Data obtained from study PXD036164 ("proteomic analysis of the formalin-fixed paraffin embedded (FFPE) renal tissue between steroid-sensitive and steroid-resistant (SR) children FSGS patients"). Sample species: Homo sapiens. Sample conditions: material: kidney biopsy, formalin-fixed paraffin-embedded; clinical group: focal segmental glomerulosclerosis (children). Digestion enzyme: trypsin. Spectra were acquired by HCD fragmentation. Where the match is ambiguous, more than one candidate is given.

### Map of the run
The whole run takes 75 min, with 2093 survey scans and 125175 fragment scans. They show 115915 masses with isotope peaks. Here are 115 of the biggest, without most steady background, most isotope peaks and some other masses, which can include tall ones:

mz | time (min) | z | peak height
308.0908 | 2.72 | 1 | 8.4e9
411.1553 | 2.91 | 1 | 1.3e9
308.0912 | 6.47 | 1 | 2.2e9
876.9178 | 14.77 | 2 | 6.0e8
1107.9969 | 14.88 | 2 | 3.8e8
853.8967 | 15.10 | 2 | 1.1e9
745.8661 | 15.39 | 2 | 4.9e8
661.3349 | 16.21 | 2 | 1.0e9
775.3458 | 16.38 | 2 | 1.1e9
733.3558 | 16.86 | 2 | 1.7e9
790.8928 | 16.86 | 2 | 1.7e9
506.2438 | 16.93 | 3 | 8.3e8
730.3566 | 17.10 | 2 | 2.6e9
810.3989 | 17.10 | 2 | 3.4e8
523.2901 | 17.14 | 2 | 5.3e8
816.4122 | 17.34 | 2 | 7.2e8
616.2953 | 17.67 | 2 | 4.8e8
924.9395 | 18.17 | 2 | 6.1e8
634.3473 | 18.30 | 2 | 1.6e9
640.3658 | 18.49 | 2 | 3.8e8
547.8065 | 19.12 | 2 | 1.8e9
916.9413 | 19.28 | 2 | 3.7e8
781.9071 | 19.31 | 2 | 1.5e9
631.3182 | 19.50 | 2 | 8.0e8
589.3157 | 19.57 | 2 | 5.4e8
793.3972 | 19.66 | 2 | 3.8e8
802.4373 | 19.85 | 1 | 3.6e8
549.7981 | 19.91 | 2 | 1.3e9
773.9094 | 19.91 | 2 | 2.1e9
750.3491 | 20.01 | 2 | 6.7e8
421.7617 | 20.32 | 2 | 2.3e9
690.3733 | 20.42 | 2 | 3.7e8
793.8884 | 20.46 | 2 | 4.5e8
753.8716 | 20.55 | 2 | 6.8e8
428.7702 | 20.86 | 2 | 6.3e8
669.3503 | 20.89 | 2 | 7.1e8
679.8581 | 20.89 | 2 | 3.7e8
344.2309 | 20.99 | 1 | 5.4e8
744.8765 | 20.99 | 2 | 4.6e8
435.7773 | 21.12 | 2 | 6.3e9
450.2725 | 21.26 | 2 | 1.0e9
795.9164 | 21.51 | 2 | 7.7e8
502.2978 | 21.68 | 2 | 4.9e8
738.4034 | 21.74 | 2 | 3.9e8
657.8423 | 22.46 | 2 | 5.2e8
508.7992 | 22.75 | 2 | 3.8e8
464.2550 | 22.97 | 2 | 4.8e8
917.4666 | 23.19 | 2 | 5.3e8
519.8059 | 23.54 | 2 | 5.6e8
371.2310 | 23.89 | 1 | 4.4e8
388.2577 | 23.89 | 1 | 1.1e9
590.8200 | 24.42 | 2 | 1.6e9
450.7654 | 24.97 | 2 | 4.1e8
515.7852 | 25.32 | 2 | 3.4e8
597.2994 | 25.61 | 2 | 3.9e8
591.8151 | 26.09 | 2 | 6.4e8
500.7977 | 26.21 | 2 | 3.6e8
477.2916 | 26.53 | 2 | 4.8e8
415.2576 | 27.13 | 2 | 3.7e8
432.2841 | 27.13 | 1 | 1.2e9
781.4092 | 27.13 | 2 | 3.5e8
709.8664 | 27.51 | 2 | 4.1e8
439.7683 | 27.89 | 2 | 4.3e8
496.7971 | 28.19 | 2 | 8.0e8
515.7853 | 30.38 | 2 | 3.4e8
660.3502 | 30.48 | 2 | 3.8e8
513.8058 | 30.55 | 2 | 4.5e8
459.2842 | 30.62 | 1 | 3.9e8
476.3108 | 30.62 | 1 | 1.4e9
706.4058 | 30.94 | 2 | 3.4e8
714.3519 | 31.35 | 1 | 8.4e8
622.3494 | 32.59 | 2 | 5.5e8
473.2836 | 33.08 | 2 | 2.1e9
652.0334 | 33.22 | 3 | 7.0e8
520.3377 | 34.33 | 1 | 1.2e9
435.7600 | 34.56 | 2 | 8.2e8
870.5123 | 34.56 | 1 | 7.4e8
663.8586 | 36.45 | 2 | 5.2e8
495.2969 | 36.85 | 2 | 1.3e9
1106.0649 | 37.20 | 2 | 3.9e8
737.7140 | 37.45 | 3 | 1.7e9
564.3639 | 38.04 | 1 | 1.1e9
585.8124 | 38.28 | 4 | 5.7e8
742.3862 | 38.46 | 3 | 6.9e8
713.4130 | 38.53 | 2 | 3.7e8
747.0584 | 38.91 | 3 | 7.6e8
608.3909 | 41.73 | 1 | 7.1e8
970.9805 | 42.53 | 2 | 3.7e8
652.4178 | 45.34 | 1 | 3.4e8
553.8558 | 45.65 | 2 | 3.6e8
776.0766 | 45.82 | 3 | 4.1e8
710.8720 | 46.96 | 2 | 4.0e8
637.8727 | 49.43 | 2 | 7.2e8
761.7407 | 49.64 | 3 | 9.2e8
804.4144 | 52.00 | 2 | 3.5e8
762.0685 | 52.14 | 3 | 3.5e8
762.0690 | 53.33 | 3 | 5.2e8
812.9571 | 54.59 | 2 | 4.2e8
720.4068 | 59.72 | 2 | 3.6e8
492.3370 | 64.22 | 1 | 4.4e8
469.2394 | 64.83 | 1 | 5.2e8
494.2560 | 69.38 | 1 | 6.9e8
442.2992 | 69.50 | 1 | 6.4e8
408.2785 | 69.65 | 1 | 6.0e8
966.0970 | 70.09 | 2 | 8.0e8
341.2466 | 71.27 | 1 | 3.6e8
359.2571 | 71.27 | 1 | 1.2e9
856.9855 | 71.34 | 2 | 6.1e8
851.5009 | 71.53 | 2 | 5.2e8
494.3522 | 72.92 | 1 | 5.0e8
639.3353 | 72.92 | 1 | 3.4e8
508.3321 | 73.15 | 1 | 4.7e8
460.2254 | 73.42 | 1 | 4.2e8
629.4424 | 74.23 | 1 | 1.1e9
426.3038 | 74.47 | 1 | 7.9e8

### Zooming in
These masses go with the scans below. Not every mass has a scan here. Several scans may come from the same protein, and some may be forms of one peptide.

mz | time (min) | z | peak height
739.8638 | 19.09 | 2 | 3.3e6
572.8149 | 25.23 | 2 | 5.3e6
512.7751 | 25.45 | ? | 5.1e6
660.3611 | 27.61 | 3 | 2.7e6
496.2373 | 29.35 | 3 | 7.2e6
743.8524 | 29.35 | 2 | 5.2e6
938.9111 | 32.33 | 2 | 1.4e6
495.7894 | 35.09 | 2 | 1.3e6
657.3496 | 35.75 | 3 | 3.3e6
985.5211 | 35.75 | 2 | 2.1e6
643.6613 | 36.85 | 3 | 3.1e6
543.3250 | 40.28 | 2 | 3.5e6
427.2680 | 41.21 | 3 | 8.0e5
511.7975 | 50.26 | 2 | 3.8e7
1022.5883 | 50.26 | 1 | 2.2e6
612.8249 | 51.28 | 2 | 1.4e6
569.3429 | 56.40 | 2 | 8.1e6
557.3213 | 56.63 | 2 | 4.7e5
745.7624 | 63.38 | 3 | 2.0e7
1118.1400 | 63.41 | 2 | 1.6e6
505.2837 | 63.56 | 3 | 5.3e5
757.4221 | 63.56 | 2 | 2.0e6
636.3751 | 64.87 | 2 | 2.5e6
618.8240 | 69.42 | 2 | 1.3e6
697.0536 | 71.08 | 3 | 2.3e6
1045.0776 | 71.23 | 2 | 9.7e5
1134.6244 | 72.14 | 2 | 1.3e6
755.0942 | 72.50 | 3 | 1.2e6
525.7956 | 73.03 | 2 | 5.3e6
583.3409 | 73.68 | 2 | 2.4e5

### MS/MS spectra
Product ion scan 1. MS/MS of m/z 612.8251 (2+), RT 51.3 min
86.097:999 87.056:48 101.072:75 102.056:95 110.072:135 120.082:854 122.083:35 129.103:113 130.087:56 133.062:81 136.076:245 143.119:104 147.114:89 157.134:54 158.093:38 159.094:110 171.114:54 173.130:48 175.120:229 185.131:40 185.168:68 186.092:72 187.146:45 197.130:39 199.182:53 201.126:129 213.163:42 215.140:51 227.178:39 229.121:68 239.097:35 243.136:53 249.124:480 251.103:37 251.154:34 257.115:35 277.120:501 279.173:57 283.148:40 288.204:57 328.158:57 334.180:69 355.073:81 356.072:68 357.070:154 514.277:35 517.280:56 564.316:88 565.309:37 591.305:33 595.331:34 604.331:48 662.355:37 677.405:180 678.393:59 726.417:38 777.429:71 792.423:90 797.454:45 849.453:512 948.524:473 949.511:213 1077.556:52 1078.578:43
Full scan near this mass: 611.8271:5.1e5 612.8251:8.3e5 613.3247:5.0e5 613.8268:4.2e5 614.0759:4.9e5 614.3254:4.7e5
Putative peptide: FEVGDIM[Dioxidation]LIR, 0.90
Ion assignments: {"86.10": "Imm-L/I", "120.08": "Imm-F", "849.45": "y(7)+", "277.12": "b(2)+", "249.12": "a(2)+", "948.52": "y(8)+", "175.12": "y(1)+", "677.41": "y(5)+", "201.13": "int EV-CO", "102.06": "Imm-E", "792.42": "y(6)+", "564.32": "y(4)+", "229.12": "int EV", "288.20": "y(2)+", "199.18": "int LI-CO", "1077.56": "y(9)+", "227.18": "int LI", "158.09": "y(1)-NH3+"}

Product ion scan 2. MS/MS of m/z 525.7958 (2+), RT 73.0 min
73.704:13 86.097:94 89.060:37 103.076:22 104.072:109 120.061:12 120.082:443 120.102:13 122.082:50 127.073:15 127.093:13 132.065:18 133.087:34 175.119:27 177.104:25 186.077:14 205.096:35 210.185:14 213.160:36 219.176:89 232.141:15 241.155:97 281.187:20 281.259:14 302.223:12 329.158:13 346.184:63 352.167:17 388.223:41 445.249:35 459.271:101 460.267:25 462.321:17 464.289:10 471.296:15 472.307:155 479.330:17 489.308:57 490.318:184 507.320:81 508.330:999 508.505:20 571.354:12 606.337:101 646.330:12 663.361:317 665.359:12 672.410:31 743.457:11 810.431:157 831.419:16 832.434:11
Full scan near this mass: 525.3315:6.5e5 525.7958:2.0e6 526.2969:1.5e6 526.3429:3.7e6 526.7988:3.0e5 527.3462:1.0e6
Putative peptide: [Formyl]-LVFGFLNGR, 0.90
Ion assignments: {"120.08": "Imm-F", "663.36": "y(6)+", "810.43": "y(7)+", "459.27": "y(4)+", "606.34": "y(5)+", "241.16": "b(2)+", "86.10": "Imm-L/I", "346.18": "y(3)+", "388.22": "b(3)+", "213.16": "a(2)+", "445.25": "b(4)+", "205.10": "int FG", "175.12": "y(1)+", "177.10": "int FG-CO", "352.17": "int FGF", "232.14": "y(2)+", "329.16": "y(3)-NH3+", "646.33": "y(6)-NH3+"}

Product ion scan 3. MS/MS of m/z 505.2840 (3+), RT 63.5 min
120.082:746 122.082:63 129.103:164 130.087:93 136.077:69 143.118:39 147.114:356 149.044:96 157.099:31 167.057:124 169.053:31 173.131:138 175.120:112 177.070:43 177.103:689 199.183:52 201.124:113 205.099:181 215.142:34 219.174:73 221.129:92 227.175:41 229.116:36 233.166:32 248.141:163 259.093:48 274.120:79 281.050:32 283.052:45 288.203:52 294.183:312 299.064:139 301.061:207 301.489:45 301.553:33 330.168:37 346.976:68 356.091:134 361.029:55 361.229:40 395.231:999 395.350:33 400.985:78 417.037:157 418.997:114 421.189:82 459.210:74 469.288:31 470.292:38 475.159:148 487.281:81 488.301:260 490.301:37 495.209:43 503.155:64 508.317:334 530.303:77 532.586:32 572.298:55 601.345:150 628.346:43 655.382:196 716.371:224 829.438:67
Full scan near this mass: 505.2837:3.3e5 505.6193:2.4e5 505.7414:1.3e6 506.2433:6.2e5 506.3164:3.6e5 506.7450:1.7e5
Putative peptide: SLEELLLDANQLR, 0.90
Ion assignments: {"716.37": "y(6)+", "601.35": "y(5)+", "173.13": "a(2)+", "201.12": "b(2)+", "175.12": "y(1)+", "530.30": "y(4)+", "459.21": "b(4)+", "572.30": "b(5)+", "288.20": "y(2)+", "330.17": "b(3)+"}

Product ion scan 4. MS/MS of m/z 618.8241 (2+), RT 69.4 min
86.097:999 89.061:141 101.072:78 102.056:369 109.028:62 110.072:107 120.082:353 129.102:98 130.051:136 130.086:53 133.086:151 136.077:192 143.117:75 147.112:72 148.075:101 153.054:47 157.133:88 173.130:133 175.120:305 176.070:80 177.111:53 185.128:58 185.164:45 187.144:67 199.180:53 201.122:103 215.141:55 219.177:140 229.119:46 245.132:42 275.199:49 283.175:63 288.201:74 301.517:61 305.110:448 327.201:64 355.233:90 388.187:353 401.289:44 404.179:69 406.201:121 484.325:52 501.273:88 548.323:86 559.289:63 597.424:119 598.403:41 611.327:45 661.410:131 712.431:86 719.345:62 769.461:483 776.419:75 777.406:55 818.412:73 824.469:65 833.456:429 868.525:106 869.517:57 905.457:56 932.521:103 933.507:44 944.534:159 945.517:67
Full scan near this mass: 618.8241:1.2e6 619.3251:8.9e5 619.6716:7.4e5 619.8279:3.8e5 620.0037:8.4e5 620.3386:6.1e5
Putative peptide: [Formyl]-FEVGDIM[Oxidation]LIR, 0.85
Ion assignments: {"86.10": "Imm-L/I", "305.11": "b(2)+", "833.46": "y(7)+", "102.06": "Imm-E", "120.08": "Imm-F", "175.12": "y(1)+", "661.41": "y(5)+", "868.53": "y(8)-CH4SO+", "932.52": "y(8)+", "148.08": "a(1)+", "548.32": "y(4)+", "712.43": "y(6)-CH4SO+", "176.07": "b(1)+", "776.42": "y(6)+", "288.20": "y(2)+", "404.18": "b(3)+", "484.33": "y(4)-CH4SO+", "401.29": "y(3)+"}

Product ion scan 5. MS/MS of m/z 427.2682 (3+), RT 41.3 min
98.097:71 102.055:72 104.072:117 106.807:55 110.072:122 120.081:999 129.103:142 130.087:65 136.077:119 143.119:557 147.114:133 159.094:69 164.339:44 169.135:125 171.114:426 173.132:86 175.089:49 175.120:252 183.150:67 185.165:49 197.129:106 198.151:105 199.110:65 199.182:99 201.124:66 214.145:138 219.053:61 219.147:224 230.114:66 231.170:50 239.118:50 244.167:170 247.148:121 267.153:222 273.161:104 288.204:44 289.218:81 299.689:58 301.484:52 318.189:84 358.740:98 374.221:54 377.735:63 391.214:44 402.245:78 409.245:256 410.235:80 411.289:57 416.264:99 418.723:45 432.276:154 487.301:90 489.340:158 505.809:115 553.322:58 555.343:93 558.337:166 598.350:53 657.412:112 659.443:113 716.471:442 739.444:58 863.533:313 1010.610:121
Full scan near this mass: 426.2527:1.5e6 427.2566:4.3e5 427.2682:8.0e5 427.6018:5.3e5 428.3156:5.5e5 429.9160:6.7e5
Putative peptide: VAVFFGGLSIK[Methyl]K, 0.85
Ion assignments: {"120.08": "Imm-F", "143.12": "a(2)+", "716.47": "y(7)+", "171.11": "b(2)+", "863.53": "y(8)+", "558.34": "b(11)-H2O++", "489.34": "y(4)+", "432.28": "y(8)++", "129.10": "y(1)-H2O+", "147.11": "y(1)+", "1010.61": "y(9)+", "247.15": "int VF", "505.81": "y(9)++", "659.44": "y(6)+", "358.74": "y(7)++", "555.34": "y(10)++", "173.13": "int LS-CO", "201.12": "int LS", "130.09": "y(1)-NH3+"}

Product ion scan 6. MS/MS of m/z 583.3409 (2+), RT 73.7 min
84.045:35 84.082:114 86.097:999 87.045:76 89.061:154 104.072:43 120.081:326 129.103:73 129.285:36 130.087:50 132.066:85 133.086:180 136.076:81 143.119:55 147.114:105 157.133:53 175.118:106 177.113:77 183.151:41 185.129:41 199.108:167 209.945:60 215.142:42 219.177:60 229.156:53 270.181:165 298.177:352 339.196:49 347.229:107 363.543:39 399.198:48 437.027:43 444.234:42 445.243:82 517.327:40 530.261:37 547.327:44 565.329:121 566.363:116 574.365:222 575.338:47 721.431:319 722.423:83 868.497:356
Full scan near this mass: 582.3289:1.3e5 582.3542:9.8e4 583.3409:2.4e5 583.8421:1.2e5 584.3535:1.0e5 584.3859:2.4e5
Putative peptide: [Formyl]-VAVFFGGLSIK, 0.90
Ion assignments: {"86.10": "Imm-L/I", "868.50": "y(8)+", "298.18": "b(3)+", "120.08": "Imm-F", "721.43": "y(7)+", "574.37": "y(6)+", "199.11": "b(2)+", "270.18": "a(3)+", "84.08": "Imm-K-NH3", "347.23": "y(3)+", "147.11": "y(1)+", "445.24": "b(4)+", "129.10": "y(1)-H2O+", "130.09": "y(1)-NH3+", "517.33": "y(5)+"}

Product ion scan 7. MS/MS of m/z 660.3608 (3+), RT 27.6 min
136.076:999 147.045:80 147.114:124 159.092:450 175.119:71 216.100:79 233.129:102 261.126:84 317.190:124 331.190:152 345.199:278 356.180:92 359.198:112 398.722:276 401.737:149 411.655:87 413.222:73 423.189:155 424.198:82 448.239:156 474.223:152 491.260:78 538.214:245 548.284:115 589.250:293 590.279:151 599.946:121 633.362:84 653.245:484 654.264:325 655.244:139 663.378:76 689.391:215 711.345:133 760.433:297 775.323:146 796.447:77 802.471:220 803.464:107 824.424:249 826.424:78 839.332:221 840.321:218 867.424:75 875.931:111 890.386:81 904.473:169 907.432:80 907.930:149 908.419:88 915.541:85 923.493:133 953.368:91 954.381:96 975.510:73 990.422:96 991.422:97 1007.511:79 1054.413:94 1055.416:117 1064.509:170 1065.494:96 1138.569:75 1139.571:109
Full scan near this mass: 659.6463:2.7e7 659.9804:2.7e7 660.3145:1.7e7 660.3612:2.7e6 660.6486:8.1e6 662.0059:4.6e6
Putative peptide: HRPQVAIIC[Carbamidomethyl]GSGLGGLTDK, 0.90
Ion assignments: {"760.43": "y(8)+", "345.20": "b(6)++", "802.47": "b(7)+", "689.39": "b(6)+", "1064.51": "y(11)+", "904.47": "y(10)+", "401.74": "b(7)++", "147.11": "y(1)+", "915.54": "b(8)+"}

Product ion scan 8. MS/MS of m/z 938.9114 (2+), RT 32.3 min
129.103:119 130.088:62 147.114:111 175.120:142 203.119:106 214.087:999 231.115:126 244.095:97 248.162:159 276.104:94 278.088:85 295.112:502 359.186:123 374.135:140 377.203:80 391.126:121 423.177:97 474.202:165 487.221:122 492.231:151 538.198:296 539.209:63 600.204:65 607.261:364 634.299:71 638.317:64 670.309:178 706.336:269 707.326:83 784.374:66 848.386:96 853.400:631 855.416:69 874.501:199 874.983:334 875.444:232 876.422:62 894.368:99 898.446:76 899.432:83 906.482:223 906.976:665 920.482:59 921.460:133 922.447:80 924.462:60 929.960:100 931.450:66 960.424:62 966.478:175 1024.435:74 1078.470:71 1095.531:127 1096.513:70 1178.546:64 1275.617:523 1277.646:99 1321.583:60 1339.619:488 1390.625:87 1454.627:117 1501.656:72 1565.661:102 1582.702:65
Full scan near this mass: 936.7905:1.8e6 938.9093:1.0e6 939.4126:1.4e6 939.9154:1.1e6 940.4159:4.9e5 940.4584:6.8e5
Putative peptide: FM[Oxidation]QDPM[Oxidation]EIFVDDETK, 0.99
Ion assignments: {"853.40": "y(7)+", "1275.62": "y(11)-CH4SO+", "295.11": "b(2)+", "1339.62": "y(11)+", "607.26": "y(5)+", "538.20": "b(4)+", "706.34": "y(6)+", "670.31": "y(11)++", "966.48": "y(8)+", "474.20": "b(4)-CH4SO+", "248.16": "y(2)+", "492.23": "y(4)+", "1095.53": "y(9)+", "231.12": "b(2)-CH4SO+", "359.19": "y(3)-H2O+", "487.22": "int PM[Oxidation]EI", "129.10": "y(1)-H2O+", "1454.63": "y(12)+", "147.11": "y(1)+", "1565.66": "y(13)-NH3+", "423.18": "b(3)+", "377.20": "y(3)+", "1582.70": "y(13)+", "130.09": "y(1)-NH3+", "1321.58": "y(11)-H2O+"}

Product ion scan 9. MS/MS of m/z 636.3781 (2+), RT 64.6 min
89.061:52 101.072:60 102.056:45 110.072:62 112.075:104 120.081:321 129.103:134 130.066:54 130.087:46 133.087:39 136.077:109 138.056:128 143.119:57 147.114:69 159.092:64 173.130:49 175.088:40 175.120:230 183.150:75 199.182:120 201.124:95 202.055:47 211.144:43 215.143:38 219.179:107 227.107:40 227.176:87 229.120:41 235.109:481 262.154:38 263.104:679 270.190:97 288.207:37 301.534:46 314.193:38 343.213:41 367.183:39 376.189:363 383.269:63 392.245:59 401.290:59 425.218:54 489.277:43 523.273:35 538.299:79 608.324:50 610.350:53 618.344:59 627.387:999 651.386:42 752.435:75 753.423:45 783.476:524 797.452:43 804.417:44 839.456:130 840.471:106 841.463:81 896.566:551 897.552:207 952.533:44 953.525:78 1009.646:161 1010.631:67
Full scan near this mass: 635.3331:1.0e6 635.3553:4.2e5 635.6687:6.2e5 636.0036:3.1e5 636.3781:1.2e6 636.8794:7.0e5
Putative peptide: DFLLK[Formyl]PELLR, 0.90
Ion assignments: {"627.39": "y(5)+", "263.10": "b(2)+", "896.57": "y(7)+", "783.48": "y(6)+", "235.11": "a(2)+", "376.19": "b(3)+", "120.08": "Imm-F", "175.12": "y(1)+", "1009.65": "y(8)+", "199.18": "int LL-CO", "227.18": "int LL", "383.27": "int LLK[Formyl]", "401.29": "y(3)+", "392.25": "y(6)++", "610.35": "y(5)-NH3+", "102.06": "Imm-E", "489.28": "b(4)+", "314.19": "y(5)++", "288.21": "y(2)+"}

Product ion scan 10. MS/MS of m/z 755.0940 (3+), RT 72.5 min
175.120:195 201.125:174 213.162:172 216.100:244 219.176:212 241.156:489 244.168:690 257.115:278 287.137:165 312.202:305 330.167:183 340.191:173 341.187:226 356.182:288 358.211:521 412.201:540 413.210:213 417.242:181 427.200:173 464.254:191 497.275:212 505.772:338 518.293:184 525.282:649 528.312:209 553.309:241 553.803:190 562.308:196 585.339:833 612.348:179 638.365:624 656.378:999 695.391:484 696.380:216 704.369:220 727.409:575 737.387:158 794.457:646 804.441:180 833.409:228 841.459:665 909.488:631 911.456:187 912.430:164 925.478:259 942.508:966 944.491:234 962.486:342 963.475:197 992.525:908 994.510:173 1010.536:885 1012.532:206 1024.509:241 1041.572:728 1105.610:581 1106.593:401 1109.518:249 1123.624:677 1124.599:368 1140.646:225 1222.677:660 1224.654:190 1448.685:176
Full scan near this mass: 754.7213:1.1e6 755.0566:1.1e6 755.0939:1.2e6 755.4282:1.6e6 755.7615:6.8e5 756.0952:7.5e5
Putative peptide: [Formyl]-VFHLLGVDTLVVTNAAGGLNPK, 0.80
Ion assignments: {"656.38": "y(7)+", "942.51": "y(10)+", "992.53": "b(9)-H2O+", "1010.54": "b(9)+", "585.34": "y(6)+", "1041.57": "y(11)+", "244.17": "y(2)+", "1123.62": "b(10)+", "841.46": "y(9)+", "1222.68": "b(11)+", "525.28": "b(4)+", "794.46": "b(7)+", "909.49": "b(8)+", "638.37": "b(5)+", "1105.61": "b(10)-H2O+", "727.41": "y(8)+", "412.20": "b(3)+", "358.21": "y(3)+", "695.39": "b(6)+", "505.77": "b(9)++", "925.48": "y(10)-NH3+", "216.10": "int TN", "553.31": "b(10)-H2O++", "341.19": "y(3)-NH3+", "1140.65": "y(12)+", "528.31": "y(5)+", "562.31": "b(10)++", "330.17": "int DTL", "804.44": "b(15)++", "201.13": "int VT", "213.16": "int LV", "287.14": "int TNA"}

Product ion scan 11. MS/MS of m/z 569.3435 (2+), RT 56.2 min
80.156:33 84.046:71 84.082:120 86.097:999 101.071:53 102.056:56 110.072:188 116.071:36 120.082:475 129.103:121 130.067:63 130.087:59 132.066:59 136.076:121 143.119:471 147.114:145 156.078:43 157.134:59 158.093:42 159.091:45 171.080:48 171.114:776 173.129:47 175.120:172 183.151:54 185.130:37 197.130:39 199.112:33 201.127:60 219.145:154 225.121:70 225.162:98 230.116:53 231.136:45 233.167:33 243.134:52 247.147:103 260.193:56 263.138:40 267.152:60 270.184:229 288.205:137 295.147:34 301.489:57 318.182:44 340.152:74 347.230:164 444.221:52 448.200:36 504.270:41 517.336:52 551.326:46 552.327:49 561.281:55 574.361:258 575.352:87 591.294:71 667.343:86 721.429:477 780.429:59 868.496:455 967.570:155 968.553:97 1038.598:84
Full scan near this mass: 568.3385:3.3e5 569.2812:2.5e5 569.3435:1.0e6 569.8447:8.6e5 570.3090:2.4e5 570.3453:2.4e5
Relative to scan 6, the neutral mass is about 27.99 Da lighter. The peaks in common include that scan's y(1)+, y(3)+, y(5)+, y(6)+, y(7)+ and y(8)+. Moved by the same mass: that scan's b(2)+ to 171.11, b(3)+ to 270.18.
Putative peptide: VAVFFGGLSIK, 0.99
Ion assignments: {"86.10": "Imm-L/I", "171.11": "b(2)+", "721.43": "y(7)+", "120.08": "Imm-F", "143.12": "a(2)+", "868.50": "y(8)+", "574.36": "y(6)+", "270.18": "b(3)+", "347.23": "y(3)+", "967.57": "y(9)+", "147.11": "y(1)+", "129.10": "y(1)-H2O+", "84.08": "Imm-K-NH3", "247.15": "int VF", "1038.60": "y(10)+", "267.15": "int FF-CO", "130.09": "y(1)-NH3+", "260.19": "y(2)+", "517.34": "y(5)+", "318.18": "int AVF", "295.15": "int FF"}

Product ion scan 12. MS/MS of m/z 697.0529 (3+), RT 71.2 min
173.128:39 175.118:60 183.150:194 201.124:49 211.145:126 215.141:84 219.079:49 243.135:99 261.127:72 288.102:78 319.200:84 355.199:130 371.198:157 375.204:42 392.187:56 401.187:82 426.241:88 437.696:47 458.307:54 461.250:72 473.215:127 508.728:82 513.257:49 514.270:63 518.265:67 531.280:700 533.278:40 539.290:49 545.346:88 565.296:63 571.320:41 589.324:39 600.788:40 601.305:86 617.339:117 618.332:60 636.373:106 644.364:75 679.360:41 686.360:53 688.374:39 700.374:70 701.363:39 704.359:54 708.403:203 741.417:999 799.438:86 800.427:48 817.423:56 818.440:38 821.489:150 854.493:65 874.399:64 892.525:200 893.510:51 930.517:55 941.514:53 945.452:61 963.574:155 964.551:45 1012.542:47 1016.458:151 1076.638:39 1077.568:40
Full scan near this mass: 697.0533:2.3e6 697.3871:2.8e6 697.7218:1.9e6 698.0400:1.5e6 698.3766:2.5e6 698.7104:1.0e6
Putative peptide: LEQFVSILM[Oxidation]ASIPLPDK[Methyl]AS, 0.85
Ion assignments: {"741.42": "y(7)+", "531.28": "y(5)+", "183.15": "int IP-CO", "371.20": "b(3)+", "355.20": "int PDK[Methyl]", "211.15": "int IP", "617.34": "b(5)+", "636.37": "int PLPDK[Methyl]A", "243.14": "b(2)+", "799.44": "b(7)-H2O+", "215.14": "a(2)+", "319.20": "y(3)+", "644.36": "y(6)+", "261.13": "int LM[Oxidation]", "518.27": "b(4)+", "854.49": "y(8)+", "930.52": "b(8)+", "704.36": "b(6)+", "686.36": "b(6)-H2O+", "941.51": "y(9)+", "201.12": "int SI", "219.08": "int M[Oxidation]A", "513.26": "y(5)-H2O+", "800.43": "b(7)-NH3+", "375.20": "int QFV", "1077.57": "b(9)+", "173.13": "int SI-CO"}

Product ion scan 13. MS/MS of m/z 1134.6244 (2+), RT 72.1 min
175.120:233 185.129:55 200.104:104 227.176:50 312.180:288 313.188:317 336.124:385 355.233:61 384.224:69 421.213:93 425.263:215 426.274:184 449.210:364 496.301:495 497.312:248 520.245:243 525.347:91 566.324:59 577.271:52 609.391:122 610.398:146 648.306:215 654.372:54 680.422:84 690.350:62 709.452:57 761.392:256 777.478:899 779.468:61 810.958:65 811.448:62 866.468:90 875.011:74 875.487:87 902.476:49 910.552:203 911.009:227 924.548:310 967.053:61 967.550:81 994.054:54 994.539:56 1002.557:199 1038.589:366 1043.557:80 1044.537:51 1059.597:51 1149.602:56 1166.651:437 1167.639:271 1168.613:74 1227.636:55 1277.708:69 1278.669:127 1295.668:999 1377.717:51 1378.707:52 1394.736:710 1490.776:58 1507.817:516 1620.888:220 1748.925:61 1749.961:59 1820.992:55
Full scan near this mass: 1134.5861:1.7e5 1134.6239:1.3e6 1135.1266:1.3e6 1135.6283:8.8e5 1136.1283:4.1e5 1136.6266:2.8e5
Putative peptide: C[Trioxidation]IALAQLLVEQNFPAIAIHR, 0.85
Ion assignments: {"777.48": "y(7)+", "496.30": "y(4)+", "1166.65": "y(10)+", "336.12": "b(3)+", "1038.59": "y(9)+", "449.21": "b(4)+", "313.19": "int LAQ", "924.55": "y(8)+", "312.18": "y(2)+", "761.39": "b(7)+", "520.25": "b(5)+", "175.12": "y(1)+", "648.31": "b(6)+", "425.26": "y(3)+", "426.27": "int LAQL", "1278.67": "y(11)-NH3+", "609.39": "y(5)+", "200.10": "int AQ", "421.21": "a(4)+", "680.42": "y(6)+", "967.55": "y(17)++ isotope", "875.01": "y(15)++", "384.22": "int ALAQ", "810.96": "y(14)++", "967.05": "y(17)++", "355.23": "int QLL", "185.13": "int IA", "994.05": "y(18)-NH3++", "1377.72": "y(12)-NH3+", "227.18": "int LL"}

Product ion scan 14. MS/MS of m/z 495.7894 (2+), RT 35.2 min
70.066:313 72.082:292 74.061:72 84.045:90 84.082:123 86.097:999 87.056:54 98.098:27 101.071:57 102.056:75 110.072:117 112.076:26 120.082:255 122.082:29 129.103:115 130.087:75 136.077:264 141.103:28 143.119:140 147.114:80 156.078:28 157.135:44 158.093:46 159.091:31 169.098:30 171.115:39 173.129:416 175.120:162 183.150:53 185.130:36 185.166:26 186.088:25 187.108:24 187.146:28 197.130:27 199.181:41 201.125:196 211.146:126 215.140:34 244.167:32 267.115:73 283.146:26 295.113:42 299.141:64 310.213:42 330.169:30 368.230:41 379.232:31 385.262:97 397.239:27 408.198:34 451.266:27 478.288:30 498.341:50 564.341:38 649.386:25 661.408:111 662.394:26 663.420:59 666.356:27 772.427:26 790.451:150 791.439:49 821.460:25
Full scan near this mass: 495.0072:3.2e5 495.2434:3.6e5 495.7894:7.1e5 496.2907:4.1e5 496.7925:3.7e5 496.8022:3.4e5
Putative peptide: SLEYLPLR, 0.99
Ion assignments: {"86.10": "Imm-L/I", "173.13": "a(2)+", "70.07": "Imm-P", "136.08": "Imm-Y", "201.13": "b(2)+", "175.12": "y(1)+", "790.45": "y(6)+", "211.15": "int LP", "661.41": "y(5)+", "385.26": "y(3)+", "84.05": "Imm-E-H2O", "102.06": "Imm-E", "183.15": "int LP-CO", "498.34": "y(4)+", "158.09": "y(1)-NH3+", "368.23": "y(3)-NH3+", "330.17": "b(3)+"}

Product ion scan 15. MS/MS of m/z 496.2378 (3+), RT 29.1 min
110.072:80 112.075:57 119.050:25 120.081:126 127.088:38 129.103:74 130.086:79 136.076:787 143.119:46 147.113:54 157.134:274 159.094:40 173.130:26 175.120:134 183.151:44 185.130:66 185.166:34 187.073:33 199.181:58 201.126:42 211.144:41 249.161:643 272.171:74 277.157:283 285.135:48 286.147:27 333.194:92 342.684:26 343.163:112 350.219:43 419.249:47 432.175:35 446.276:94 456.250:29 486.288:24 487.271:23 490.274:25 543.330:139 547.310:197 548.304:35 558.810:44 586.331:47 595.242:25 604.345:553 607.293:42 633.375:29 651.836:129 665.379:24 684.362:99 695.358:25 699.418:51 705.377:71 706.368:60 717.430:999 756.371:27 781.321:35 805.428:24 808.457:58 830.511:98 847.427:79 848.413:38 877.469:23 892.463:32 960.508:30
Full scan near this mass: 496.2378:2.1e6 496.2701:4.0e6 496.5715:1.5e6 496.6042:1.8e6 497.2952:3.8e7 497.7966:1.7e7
Putative peptide: FHM[Oxidation]YEGYPLWK, 0.99
Ion assignments: {"136.08": "Imm-Y", "543.33": "y(4)+", "120.08": "Imm-F", "446.28": "y(3)+", "333.19": "y(2)+", "110.07": "Imm-H", "130.09": "y(1)-NH3+", "129.10": "y(1)-H2O+", "272.17": "y(4)++", "147.11": "y(1)+", "285.14": "b(2)+", "159.09": "Imm-W", "432.18": "b(3)+", "892.46": "y(7)+", "595.24": "b(4)+"}

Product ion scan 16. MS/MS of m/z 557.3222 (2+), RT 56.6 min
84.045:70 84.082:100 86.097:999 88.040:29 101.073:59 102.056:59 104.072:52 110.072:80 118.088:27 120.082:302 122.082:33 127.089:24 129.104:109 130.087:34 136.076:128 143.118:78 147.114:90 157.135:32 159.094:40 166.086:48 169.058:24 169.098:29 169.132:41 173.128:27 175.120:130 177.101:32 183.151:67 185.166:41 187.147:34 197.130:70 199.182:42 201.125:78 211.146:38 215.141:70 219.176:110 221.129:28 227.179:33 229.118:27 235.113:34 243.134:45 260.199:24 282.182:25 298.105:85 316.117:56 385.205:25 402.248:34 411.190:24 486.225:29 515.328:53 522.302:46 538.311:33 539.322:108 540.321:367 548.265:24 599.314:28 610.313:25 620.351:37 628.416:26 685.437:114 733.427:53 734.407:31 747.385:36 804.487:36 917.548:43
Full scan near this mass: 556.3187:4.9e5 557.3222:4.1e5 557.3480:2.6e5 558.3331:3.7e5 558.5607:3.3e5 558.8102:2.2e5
Putative peptide: [Formyl]-GETLGIIGLGR, 0.85
Ion assignments: {"86.10": "Imm-L/I", "175.12": "y(1)+", "685.44": "y(7)+", "298.11": "b(3)-H2O+", "84.05": "Imm-E-H2O", "102.06": "Imm-E", "316.12": "b(3)+", "515.33": "y(5)+", "402.25": "y(4)+", "486.23": "b(5)+", "599.31": "b(6)+", "628.42": "y(6)+", "411.19": "b(4)-H2O+"}

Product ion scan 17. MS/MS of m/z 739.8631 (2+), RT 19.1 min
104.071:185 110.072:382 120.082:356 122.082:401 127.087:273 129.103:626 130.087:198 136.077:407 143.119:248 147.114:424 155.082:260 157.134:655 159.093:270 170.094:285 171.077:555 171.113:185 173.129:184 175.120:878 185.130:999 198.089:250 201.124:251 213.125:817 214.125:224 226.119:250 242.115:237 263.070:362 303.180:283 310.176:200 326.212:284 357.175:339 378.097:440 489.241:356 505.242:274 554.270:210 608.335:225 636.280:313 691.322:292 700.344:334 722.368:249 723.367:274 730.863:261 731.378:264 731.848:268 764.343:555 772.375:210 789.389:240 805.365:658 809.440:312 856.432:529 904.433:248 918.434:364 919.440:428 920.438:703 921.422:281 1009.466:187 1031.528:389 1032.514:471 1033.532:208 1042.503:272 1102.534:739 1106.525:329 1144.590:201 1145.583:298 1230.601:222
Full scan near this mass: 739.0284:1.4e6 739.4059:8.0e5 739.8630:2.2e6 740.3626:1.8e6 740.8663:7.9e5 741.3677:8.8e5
Putative peptide: ALSTWK[Formyl]QM[Oxidation]GEQR, 0.90
Ion assignments: {"185.13": "b(2)+", "175.12": "y(1)+", "920.44": "y(7)+", "157.13": "a(2)+", "764.34": "y(6)+", "856.43": "y(7)-CH4SO+", "489.24": "y(4)+", "700.34": "y(6)-CH4SO+", "1106.53": "y(8)+", "636.28": "y(5)+", "303.18": "y(2)+", "159.09": "Imm-W", "730.86": "prec-H2O++", "1230.60": "y(10)-CH4SO+"}

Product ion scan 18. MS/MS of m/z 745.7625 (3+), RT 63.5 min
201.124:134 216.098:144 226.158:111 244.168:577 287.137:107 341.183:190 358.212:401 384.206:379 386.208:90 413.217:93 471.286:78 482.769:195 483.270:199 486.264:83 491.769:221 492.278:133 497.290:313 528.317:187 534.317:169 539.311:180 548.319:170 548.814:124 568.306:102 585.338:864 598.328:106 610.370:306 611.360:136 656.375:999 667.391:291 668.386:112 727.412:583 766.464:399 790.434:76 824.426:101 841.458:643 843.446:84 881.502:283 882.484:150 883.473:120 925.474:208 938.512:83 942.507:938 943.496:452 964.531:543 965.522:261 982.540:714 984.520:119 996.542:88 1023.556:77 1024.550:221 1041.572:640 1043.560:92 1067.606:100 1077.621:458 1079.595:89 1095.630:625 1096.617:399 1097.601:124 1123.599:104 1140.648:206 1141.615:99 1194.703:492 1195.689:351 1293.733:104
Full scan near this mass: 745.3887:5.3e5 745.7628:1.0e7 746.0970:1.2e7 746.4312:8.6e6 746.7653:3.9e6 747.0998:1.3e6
Putative peptide: VFHLLGVDTLVVTNAAGGLNPK, 0.99
Ion assignments: {"656.38": "y(7)+", "942.51": "y(10)+", "585.34": "y(6)+", "982.54": "b(9)+", "841.46": "y(9)+", "1041.57": "y(11)+", "1095.63": "b(10)+", "727.41": "y(8)+", "244.17": "y(2)+", "964.53": "b(9)-H2O+", "1194.70": "b(11)+", "1077.62": "b(10)-H2O+", "358.21": "y(3)+", "766.46": "b(7)+", "384.21": "b(3)+", "497.29": "b(4)+", "610.37": "b(5)+", "667.39": "b(6)+", "881.50": "b(8)+", "1024.55": "y(11)-NH3+", "491.77": "b(9)++", "925.47": "y(10)-NH3+", "1140.65": "y(12)+", "483.27": "b(9)-H2O++ isotope", "482.77": "b(9)-H2O++", "341.18": "y(3)-NH3+", "528.32": "y(5)+", "539.31": "b(10)-H2O++", "548.32": "b(10)++", "216.10": "int TN", "201.12": "int VT", "226.16": "y(2)-H2O+", "287.14": "int TNA", "1293.73": "b(12)+", "1123.60": "y(12)-NH3+", "568.31": "y(6)-NH3+", "824.43": "y(9)-NH3+", "386.21": "int VTNA", "996.54": "b(20)++", "471.29": "y(4)+", "1023.56": "y(11)-H2O+", "790.43": "b(15)++"}

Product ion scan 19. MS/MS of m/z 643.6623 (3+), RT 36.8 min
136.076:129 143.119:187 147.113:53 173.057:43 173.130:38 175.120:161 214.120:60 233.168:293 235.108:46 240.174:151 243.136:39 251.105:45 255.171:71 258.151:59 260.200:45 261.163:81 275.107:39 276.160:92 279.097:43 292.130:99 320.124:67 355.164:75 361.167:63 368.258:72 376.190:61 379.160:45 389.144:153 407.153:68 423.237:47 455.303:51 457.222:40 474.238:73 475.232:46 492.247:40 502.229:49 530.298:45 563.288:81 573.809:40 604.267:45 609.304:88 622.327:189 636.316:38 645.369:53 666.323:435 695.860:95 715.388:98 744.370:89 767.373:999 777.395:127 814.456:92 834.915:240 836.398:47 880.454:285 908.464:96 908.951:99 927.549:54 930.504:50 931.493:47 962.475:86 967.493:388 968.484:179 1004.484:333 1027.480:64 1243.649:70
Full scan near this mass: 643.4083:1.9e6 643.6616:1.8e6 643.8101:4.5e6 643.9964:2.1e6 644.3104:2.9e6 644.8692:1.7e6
Putative peptide: LFDYFPK[Methyl]PYPNSEAAR, 0.90
Ion assignments: {"1004.48": "y(9)+", "233.17": "a(2)+", "834.92": "y(14)++", "622.33": "y(11)++", "175.12": "y(1)+", "136.08": "Imm-Y", "777.40": "y(13)++", "908.46": "b(7)-NH3+", "695.86": "y(12)++", "744.37": "y(7)+", "261.16": "b(2)+", "1243.65": "y(11)+", "376.19": "b(3)+", "573.81": "y(10)++"}

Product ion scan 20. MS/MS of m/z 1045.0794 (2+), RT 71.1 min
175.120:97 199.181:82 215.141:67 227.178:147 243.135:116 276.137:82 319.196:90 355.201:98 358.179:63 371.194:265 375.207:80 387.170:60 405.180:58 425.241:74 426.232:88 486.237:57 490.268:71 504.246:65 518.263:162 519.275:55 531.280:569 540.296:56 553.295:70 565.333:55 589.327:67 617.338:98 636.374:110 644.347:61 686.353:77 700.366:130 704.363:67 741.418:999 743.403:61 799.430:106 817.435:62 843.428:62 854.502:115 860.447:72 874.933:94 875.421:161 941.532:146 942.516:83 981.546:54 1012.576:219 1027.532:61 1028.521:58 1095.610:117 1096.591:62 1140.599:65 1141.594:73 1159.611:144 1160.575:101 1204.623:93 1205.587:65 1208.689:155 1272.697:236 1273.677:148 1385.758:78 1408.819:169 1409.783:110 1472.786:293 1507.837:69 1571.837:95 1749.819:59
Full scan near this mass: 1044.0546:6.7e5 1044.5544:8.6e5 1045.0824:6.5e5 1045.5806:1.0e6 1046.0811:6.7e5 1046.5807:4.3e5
Same neutral mass as scan 12, at another charge and at about the same time. Recurring here: scan 12's b(4)+, b(5)+, b(6)+, y(3)+, y(5)+, y(7)+, y(8)+ and y(9)+.
Putative peptide: LEQFVSILM[Oxidation]ASIPLPDK[Methyl]AS, 0.85
Ion assignments: {"741.42": "y(7)+", "531.28": "y(5)+", "1472.79": "y(14)+", "371.19": "b(3)+", "1272.70": "y(12)+", "1012.58": "y(10)+", "1408.82": "y(14)-CH4SO+", "518.26": "b(4)+", "1208.69": "y(12)-CH4SO+", "227.18": "int IL", "941.53": "y(9)+", "1159.61": "y(11)+", "1095.61": "y(11)-CH4SO+", "243.14": "b(2)+", "854.50": "y(8)+", "636.37": "int PLPDK[Methyl]A", "799.43": "b(7)-H2O+", "617.34": "b(5)+", "355.20": "int PDK[Methyl]", "319.20": "y(3)+", "276.14": "int QF", "199.18": "int IL-CO", "375.21": "int QFV", "1385.76": "y(13)+", "686.35": "b(6)-H2O+", "1141.59": "y(11)-H2O+", "490.27": "a(4)+", "704.36": "b(6)+", "215.14": "a(2)+", "504.25": "int EQFV", "817.44": "b(7)+", "387.17": "int EQF-H2O", "405.18": "int EQF", "565.33": "int PLPDK[Methyl]"}

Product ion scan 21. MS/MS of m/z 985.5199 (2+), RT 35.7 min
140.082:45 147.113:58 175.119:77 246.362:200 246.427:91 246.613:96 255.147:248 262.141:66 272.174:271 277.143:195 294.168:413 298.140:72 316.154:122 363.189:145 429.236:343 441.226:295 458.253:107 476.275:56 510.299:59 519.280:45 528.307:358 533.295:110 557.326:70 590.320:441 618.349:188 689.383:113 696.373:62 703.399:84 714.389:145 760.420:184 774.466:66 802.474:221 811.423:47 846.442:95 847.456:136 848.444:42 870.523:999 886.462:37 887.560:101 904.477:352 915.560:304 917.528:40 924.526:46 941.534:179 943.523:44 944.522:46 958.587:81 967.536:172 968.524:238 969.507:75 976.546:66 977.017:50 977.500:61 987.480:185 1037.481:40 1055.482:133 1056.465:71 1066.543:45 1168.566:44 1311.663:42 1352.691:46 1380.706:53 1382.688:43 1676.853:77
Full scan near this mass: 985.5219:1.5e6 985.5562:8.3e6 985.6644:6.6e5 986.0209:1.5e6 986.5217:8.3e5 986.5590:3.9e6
Against scan 7, this peptide measures about 9.04 Da lighter. Recurring here: scan 7's b(6)+, b(7)+, b(8)+, y(1)+, y(8)+ and y(10)+. Moved by the same mass: that scan's y(11)+ to 1055.48.
Putative peptide: HRPQVAIIC[Trioxidation]GSGLGGLTDK, 0.90
Ion assignments: {"590.32": "y(6)+", "294.17": "b(2)+", "904.48": "y(10)+", "915.56": "b(8)+", "802.47": "b(7)+", "277.14": "b(2)-NH3+", "618.35": "b(5)+", "760.42": "y(8)+", "363.19": "y(3)+", "847.46": "y(9)+", "1055.48": "y(11)+", "689.38": "b(6)+", "533.30": "y(5)+", "458.25": "y(4)-H2O+", "887.56": "a(8)+", "846.44": "b(17)-NH3++", "703.40": "y(7)+", "1676.85": "y(17)+", "262.14": "y(2)+", "147.11": "y(1)+", "476.28": "y(4)+", "1380.71": "b(13)+", "1352.69": "y(14)+", "519.28": "b(4)+", "1066.54": "b(9)+", "1168.57": "y(12)+", "886.46": "y(10)-H2O+"}

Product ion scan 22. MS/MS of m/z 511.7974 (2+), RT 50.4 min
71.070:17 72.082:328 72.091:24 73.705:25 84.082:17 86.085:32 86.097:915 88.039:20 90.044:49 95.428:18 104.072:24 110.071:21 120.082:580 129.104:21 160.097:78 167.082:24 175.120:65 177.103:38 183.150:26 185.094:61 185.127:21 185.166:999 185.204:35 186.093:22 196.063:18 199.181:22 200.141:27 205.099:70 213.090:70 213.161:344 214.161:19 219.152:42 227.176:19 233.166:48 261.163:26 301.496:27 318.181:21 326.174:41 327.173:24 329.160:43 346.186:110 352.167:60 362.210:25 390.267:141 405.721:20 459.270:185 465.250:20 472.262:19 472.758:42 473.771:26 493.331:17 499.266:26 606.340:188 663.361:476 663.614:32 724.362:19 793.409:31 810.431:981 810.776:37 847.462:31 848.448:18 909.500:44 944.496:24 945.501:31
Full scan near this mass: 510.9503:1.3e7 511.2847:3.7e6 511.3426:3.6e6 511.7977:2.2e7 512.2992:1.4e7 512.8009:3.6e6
Against scan 2, the neutral mass is about 28.00 Da lighter. Shared peaks include that scan's y(1)+, y(3)+, y(4)+, y(5)+, y(6)+ and y(7)+. Moved by the same mass: scan 2's b(2)+ to 213.16.
Putative peptide: LVFGFLNGR, 0.99
Ion assignments: {"185.17": "a(2)+", "810.43": "y(7)+", "86.10": "Imm-L/I", "120.08": "Imm-F", "663.36": "y(6)+", "213.16": "b(2)+", "72.08": "Imm-V", "606.34": "y(5)+", "459.27": "y(4)+", "346.19": "y(3)+", "205.10": "int FG", "175.12": "y(1)+", "352.17": "int FGF", "233.17": "int FL-CO", "909.50": "y(8)+", "329.16": "y(3)-NH3+", "177.10": "int FG-CO", "793.41": "y(7)-NH3+", "261.16": "int FL", "318.18": "int GFL", "465.25": "int FGFL", "405.72": "y(7)++"}

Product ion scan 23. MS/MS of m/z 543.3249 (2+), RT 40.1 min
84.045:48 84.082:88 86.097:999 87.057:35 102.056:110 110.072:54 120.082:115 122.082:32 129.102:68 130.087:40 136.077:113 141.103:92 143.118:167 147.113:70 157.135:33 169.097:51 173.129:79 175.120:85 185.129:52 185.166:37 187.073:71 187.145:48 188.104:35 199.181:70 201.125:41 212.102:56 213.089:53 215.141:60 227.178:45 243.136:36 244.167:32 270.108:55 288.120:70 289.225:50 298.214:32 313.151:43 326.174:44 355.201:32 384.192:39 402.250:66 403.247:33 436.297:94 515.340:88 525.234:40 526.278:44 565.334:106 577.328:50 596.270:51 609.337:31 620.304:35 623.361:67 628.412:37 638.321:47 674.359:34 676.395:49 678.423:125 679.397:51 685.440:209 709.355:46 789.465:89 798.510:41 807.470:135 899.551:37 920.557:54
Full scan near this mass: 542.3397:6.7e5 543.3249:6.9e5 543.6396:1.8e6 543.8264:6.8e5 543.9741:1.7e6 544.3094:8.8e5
Against scan 16, this peptide measures about 27.99 Da lighter. Recurring here: that scan's y(1)+, y(4)+, y(5)+, y(6)+ and y(7)+. Shifted by that mass: scan 16's b(3)+ to 288.12.
Putative peptide: GETLGIIGLGR, 0.99
Ion assignments: {"86.10": "Imm-L/I", "685.44": "y(7)+", "102.06": "Imm-E", "515.34": "y(5)+", "175.12": "y(1)+", "187.07": "b(2)+", "288.12": "b(3)+", "402.25": "y(4)+", "270.11": "b(3)-H2O+", "84.05": "Imm-E-H2O", "798.51": "y(8)+", "899.55": "y(9)+", "628.41": "y(6)+"}

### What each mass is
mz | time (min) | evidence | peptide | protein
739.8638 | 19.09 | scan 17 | ALSTWK[Formyl]QM[Oxidation]GEQR | PNP
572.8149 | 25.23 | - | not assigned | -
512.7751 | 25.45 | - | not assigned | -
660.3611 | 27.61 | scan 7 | HRPQVAIIC[Carbamidomethyl]GSGLGGLTDK | PNP
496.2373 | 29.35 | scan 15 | FHM[Oxidation]YEGYPLWK | PNP
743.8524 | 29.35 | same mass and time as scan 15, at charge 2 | FHM[Oxidation]YEGYPLWK | PNP
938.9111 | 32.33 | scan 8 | FM[Oxidation]QDPM[Oxidation]EIFVDDETK | DDX39B
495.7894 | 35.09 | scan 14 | SLEYLPLR | DCAKD
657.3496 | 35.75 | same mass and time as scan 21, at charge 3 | HRPQVAIIC[Trioxidation]GSGLGGLTDK | PNP
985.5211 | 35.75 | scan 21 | HRPQVAIIC[Trioxidation]GSGLGGLTDK | PNP
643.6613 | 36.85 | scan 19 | LFDYFPK[Methyl]PYPNSEAAR | CYC1
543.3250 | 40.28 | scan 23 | GETLGIIGLGR | CTBP1
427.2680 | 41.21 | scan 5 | VAVFFGGLSIK[Methyl]K | DDX39B
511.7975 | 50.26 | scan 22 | LVFGFLNGR | PNP
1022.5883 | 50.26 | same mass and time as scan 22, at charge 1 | LVFGFLNGR | PNP
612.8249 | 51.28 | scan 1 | FEVGDIM[Dioxidation]LIR | PNP
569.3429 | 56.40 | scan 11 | VAVFFGGLSIK | DDX39B
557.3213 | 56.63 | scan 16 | [Formyl]-GETLGIIGLGR | CTBP1
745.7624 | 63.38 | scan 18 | VFHLLGVDTLVVTNAAGGLNPK | PNP
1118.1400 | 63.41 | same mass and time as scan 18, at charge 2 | VFHLLGVDTLVVTNAAGGLNPK | PNP
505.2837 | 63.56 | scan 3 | SLEELLLDANQLR | SCRIB (or a close relative)
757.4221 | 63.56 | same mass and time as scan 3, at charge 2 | SLEELLLDANQLR | SCRIB (or a close relative)
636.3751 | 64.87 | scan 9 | DFLLK[Formyl]PELLR | DDX39B (or a close relative)
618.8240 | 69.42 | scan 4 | [Formyl]-FEVGDIM[Oxidation]LIR | PNP
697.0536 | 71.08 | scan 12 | LEQFVSILM[Oxidation]ASIPLPDK[Methyl]AS | PNP
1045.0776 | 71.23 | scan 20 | LEQFVSILM[Oxidation]ASIPLPDK[Methyl]AS | PNP
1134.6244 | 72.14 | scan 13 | C[Trioxidation]IALAQLLVEQNFPAIAIHR | DDX39B
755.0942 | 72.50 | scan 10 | [Formyl]-VFHLLGVDTLVVTNAAGGLNPK (uncertain) | PNP, if the peptide is right
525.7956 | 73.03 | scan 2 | [Formyl]-LVFGFLNGR | PNP
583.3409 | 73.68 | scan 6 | [Formyl]-VAVFFGGLSIK | DDX39B

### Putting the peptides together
- Scans 1, 2, 4, 7, 12, 15, 17, 18, 20, 21 and 22: 7 peptides of Purine nucleoside phosphorylase (PNP, P00491). These scans cover residues 23-41, 68-76, 85-95, 102-133, 174-185 and 271-289 of its 289 residues. Scan 10 may belong here too.
- Scans 5, 6, 8, 9, 11 and 13: 5 peptides of Spliceosome RNA helicase DDX39B (DDX39B, Q13838). These scans cover residues 49-58, 145-156, 242-256 and 300-319 of its 428 residues. 1 of the peptides could also come from a close relative.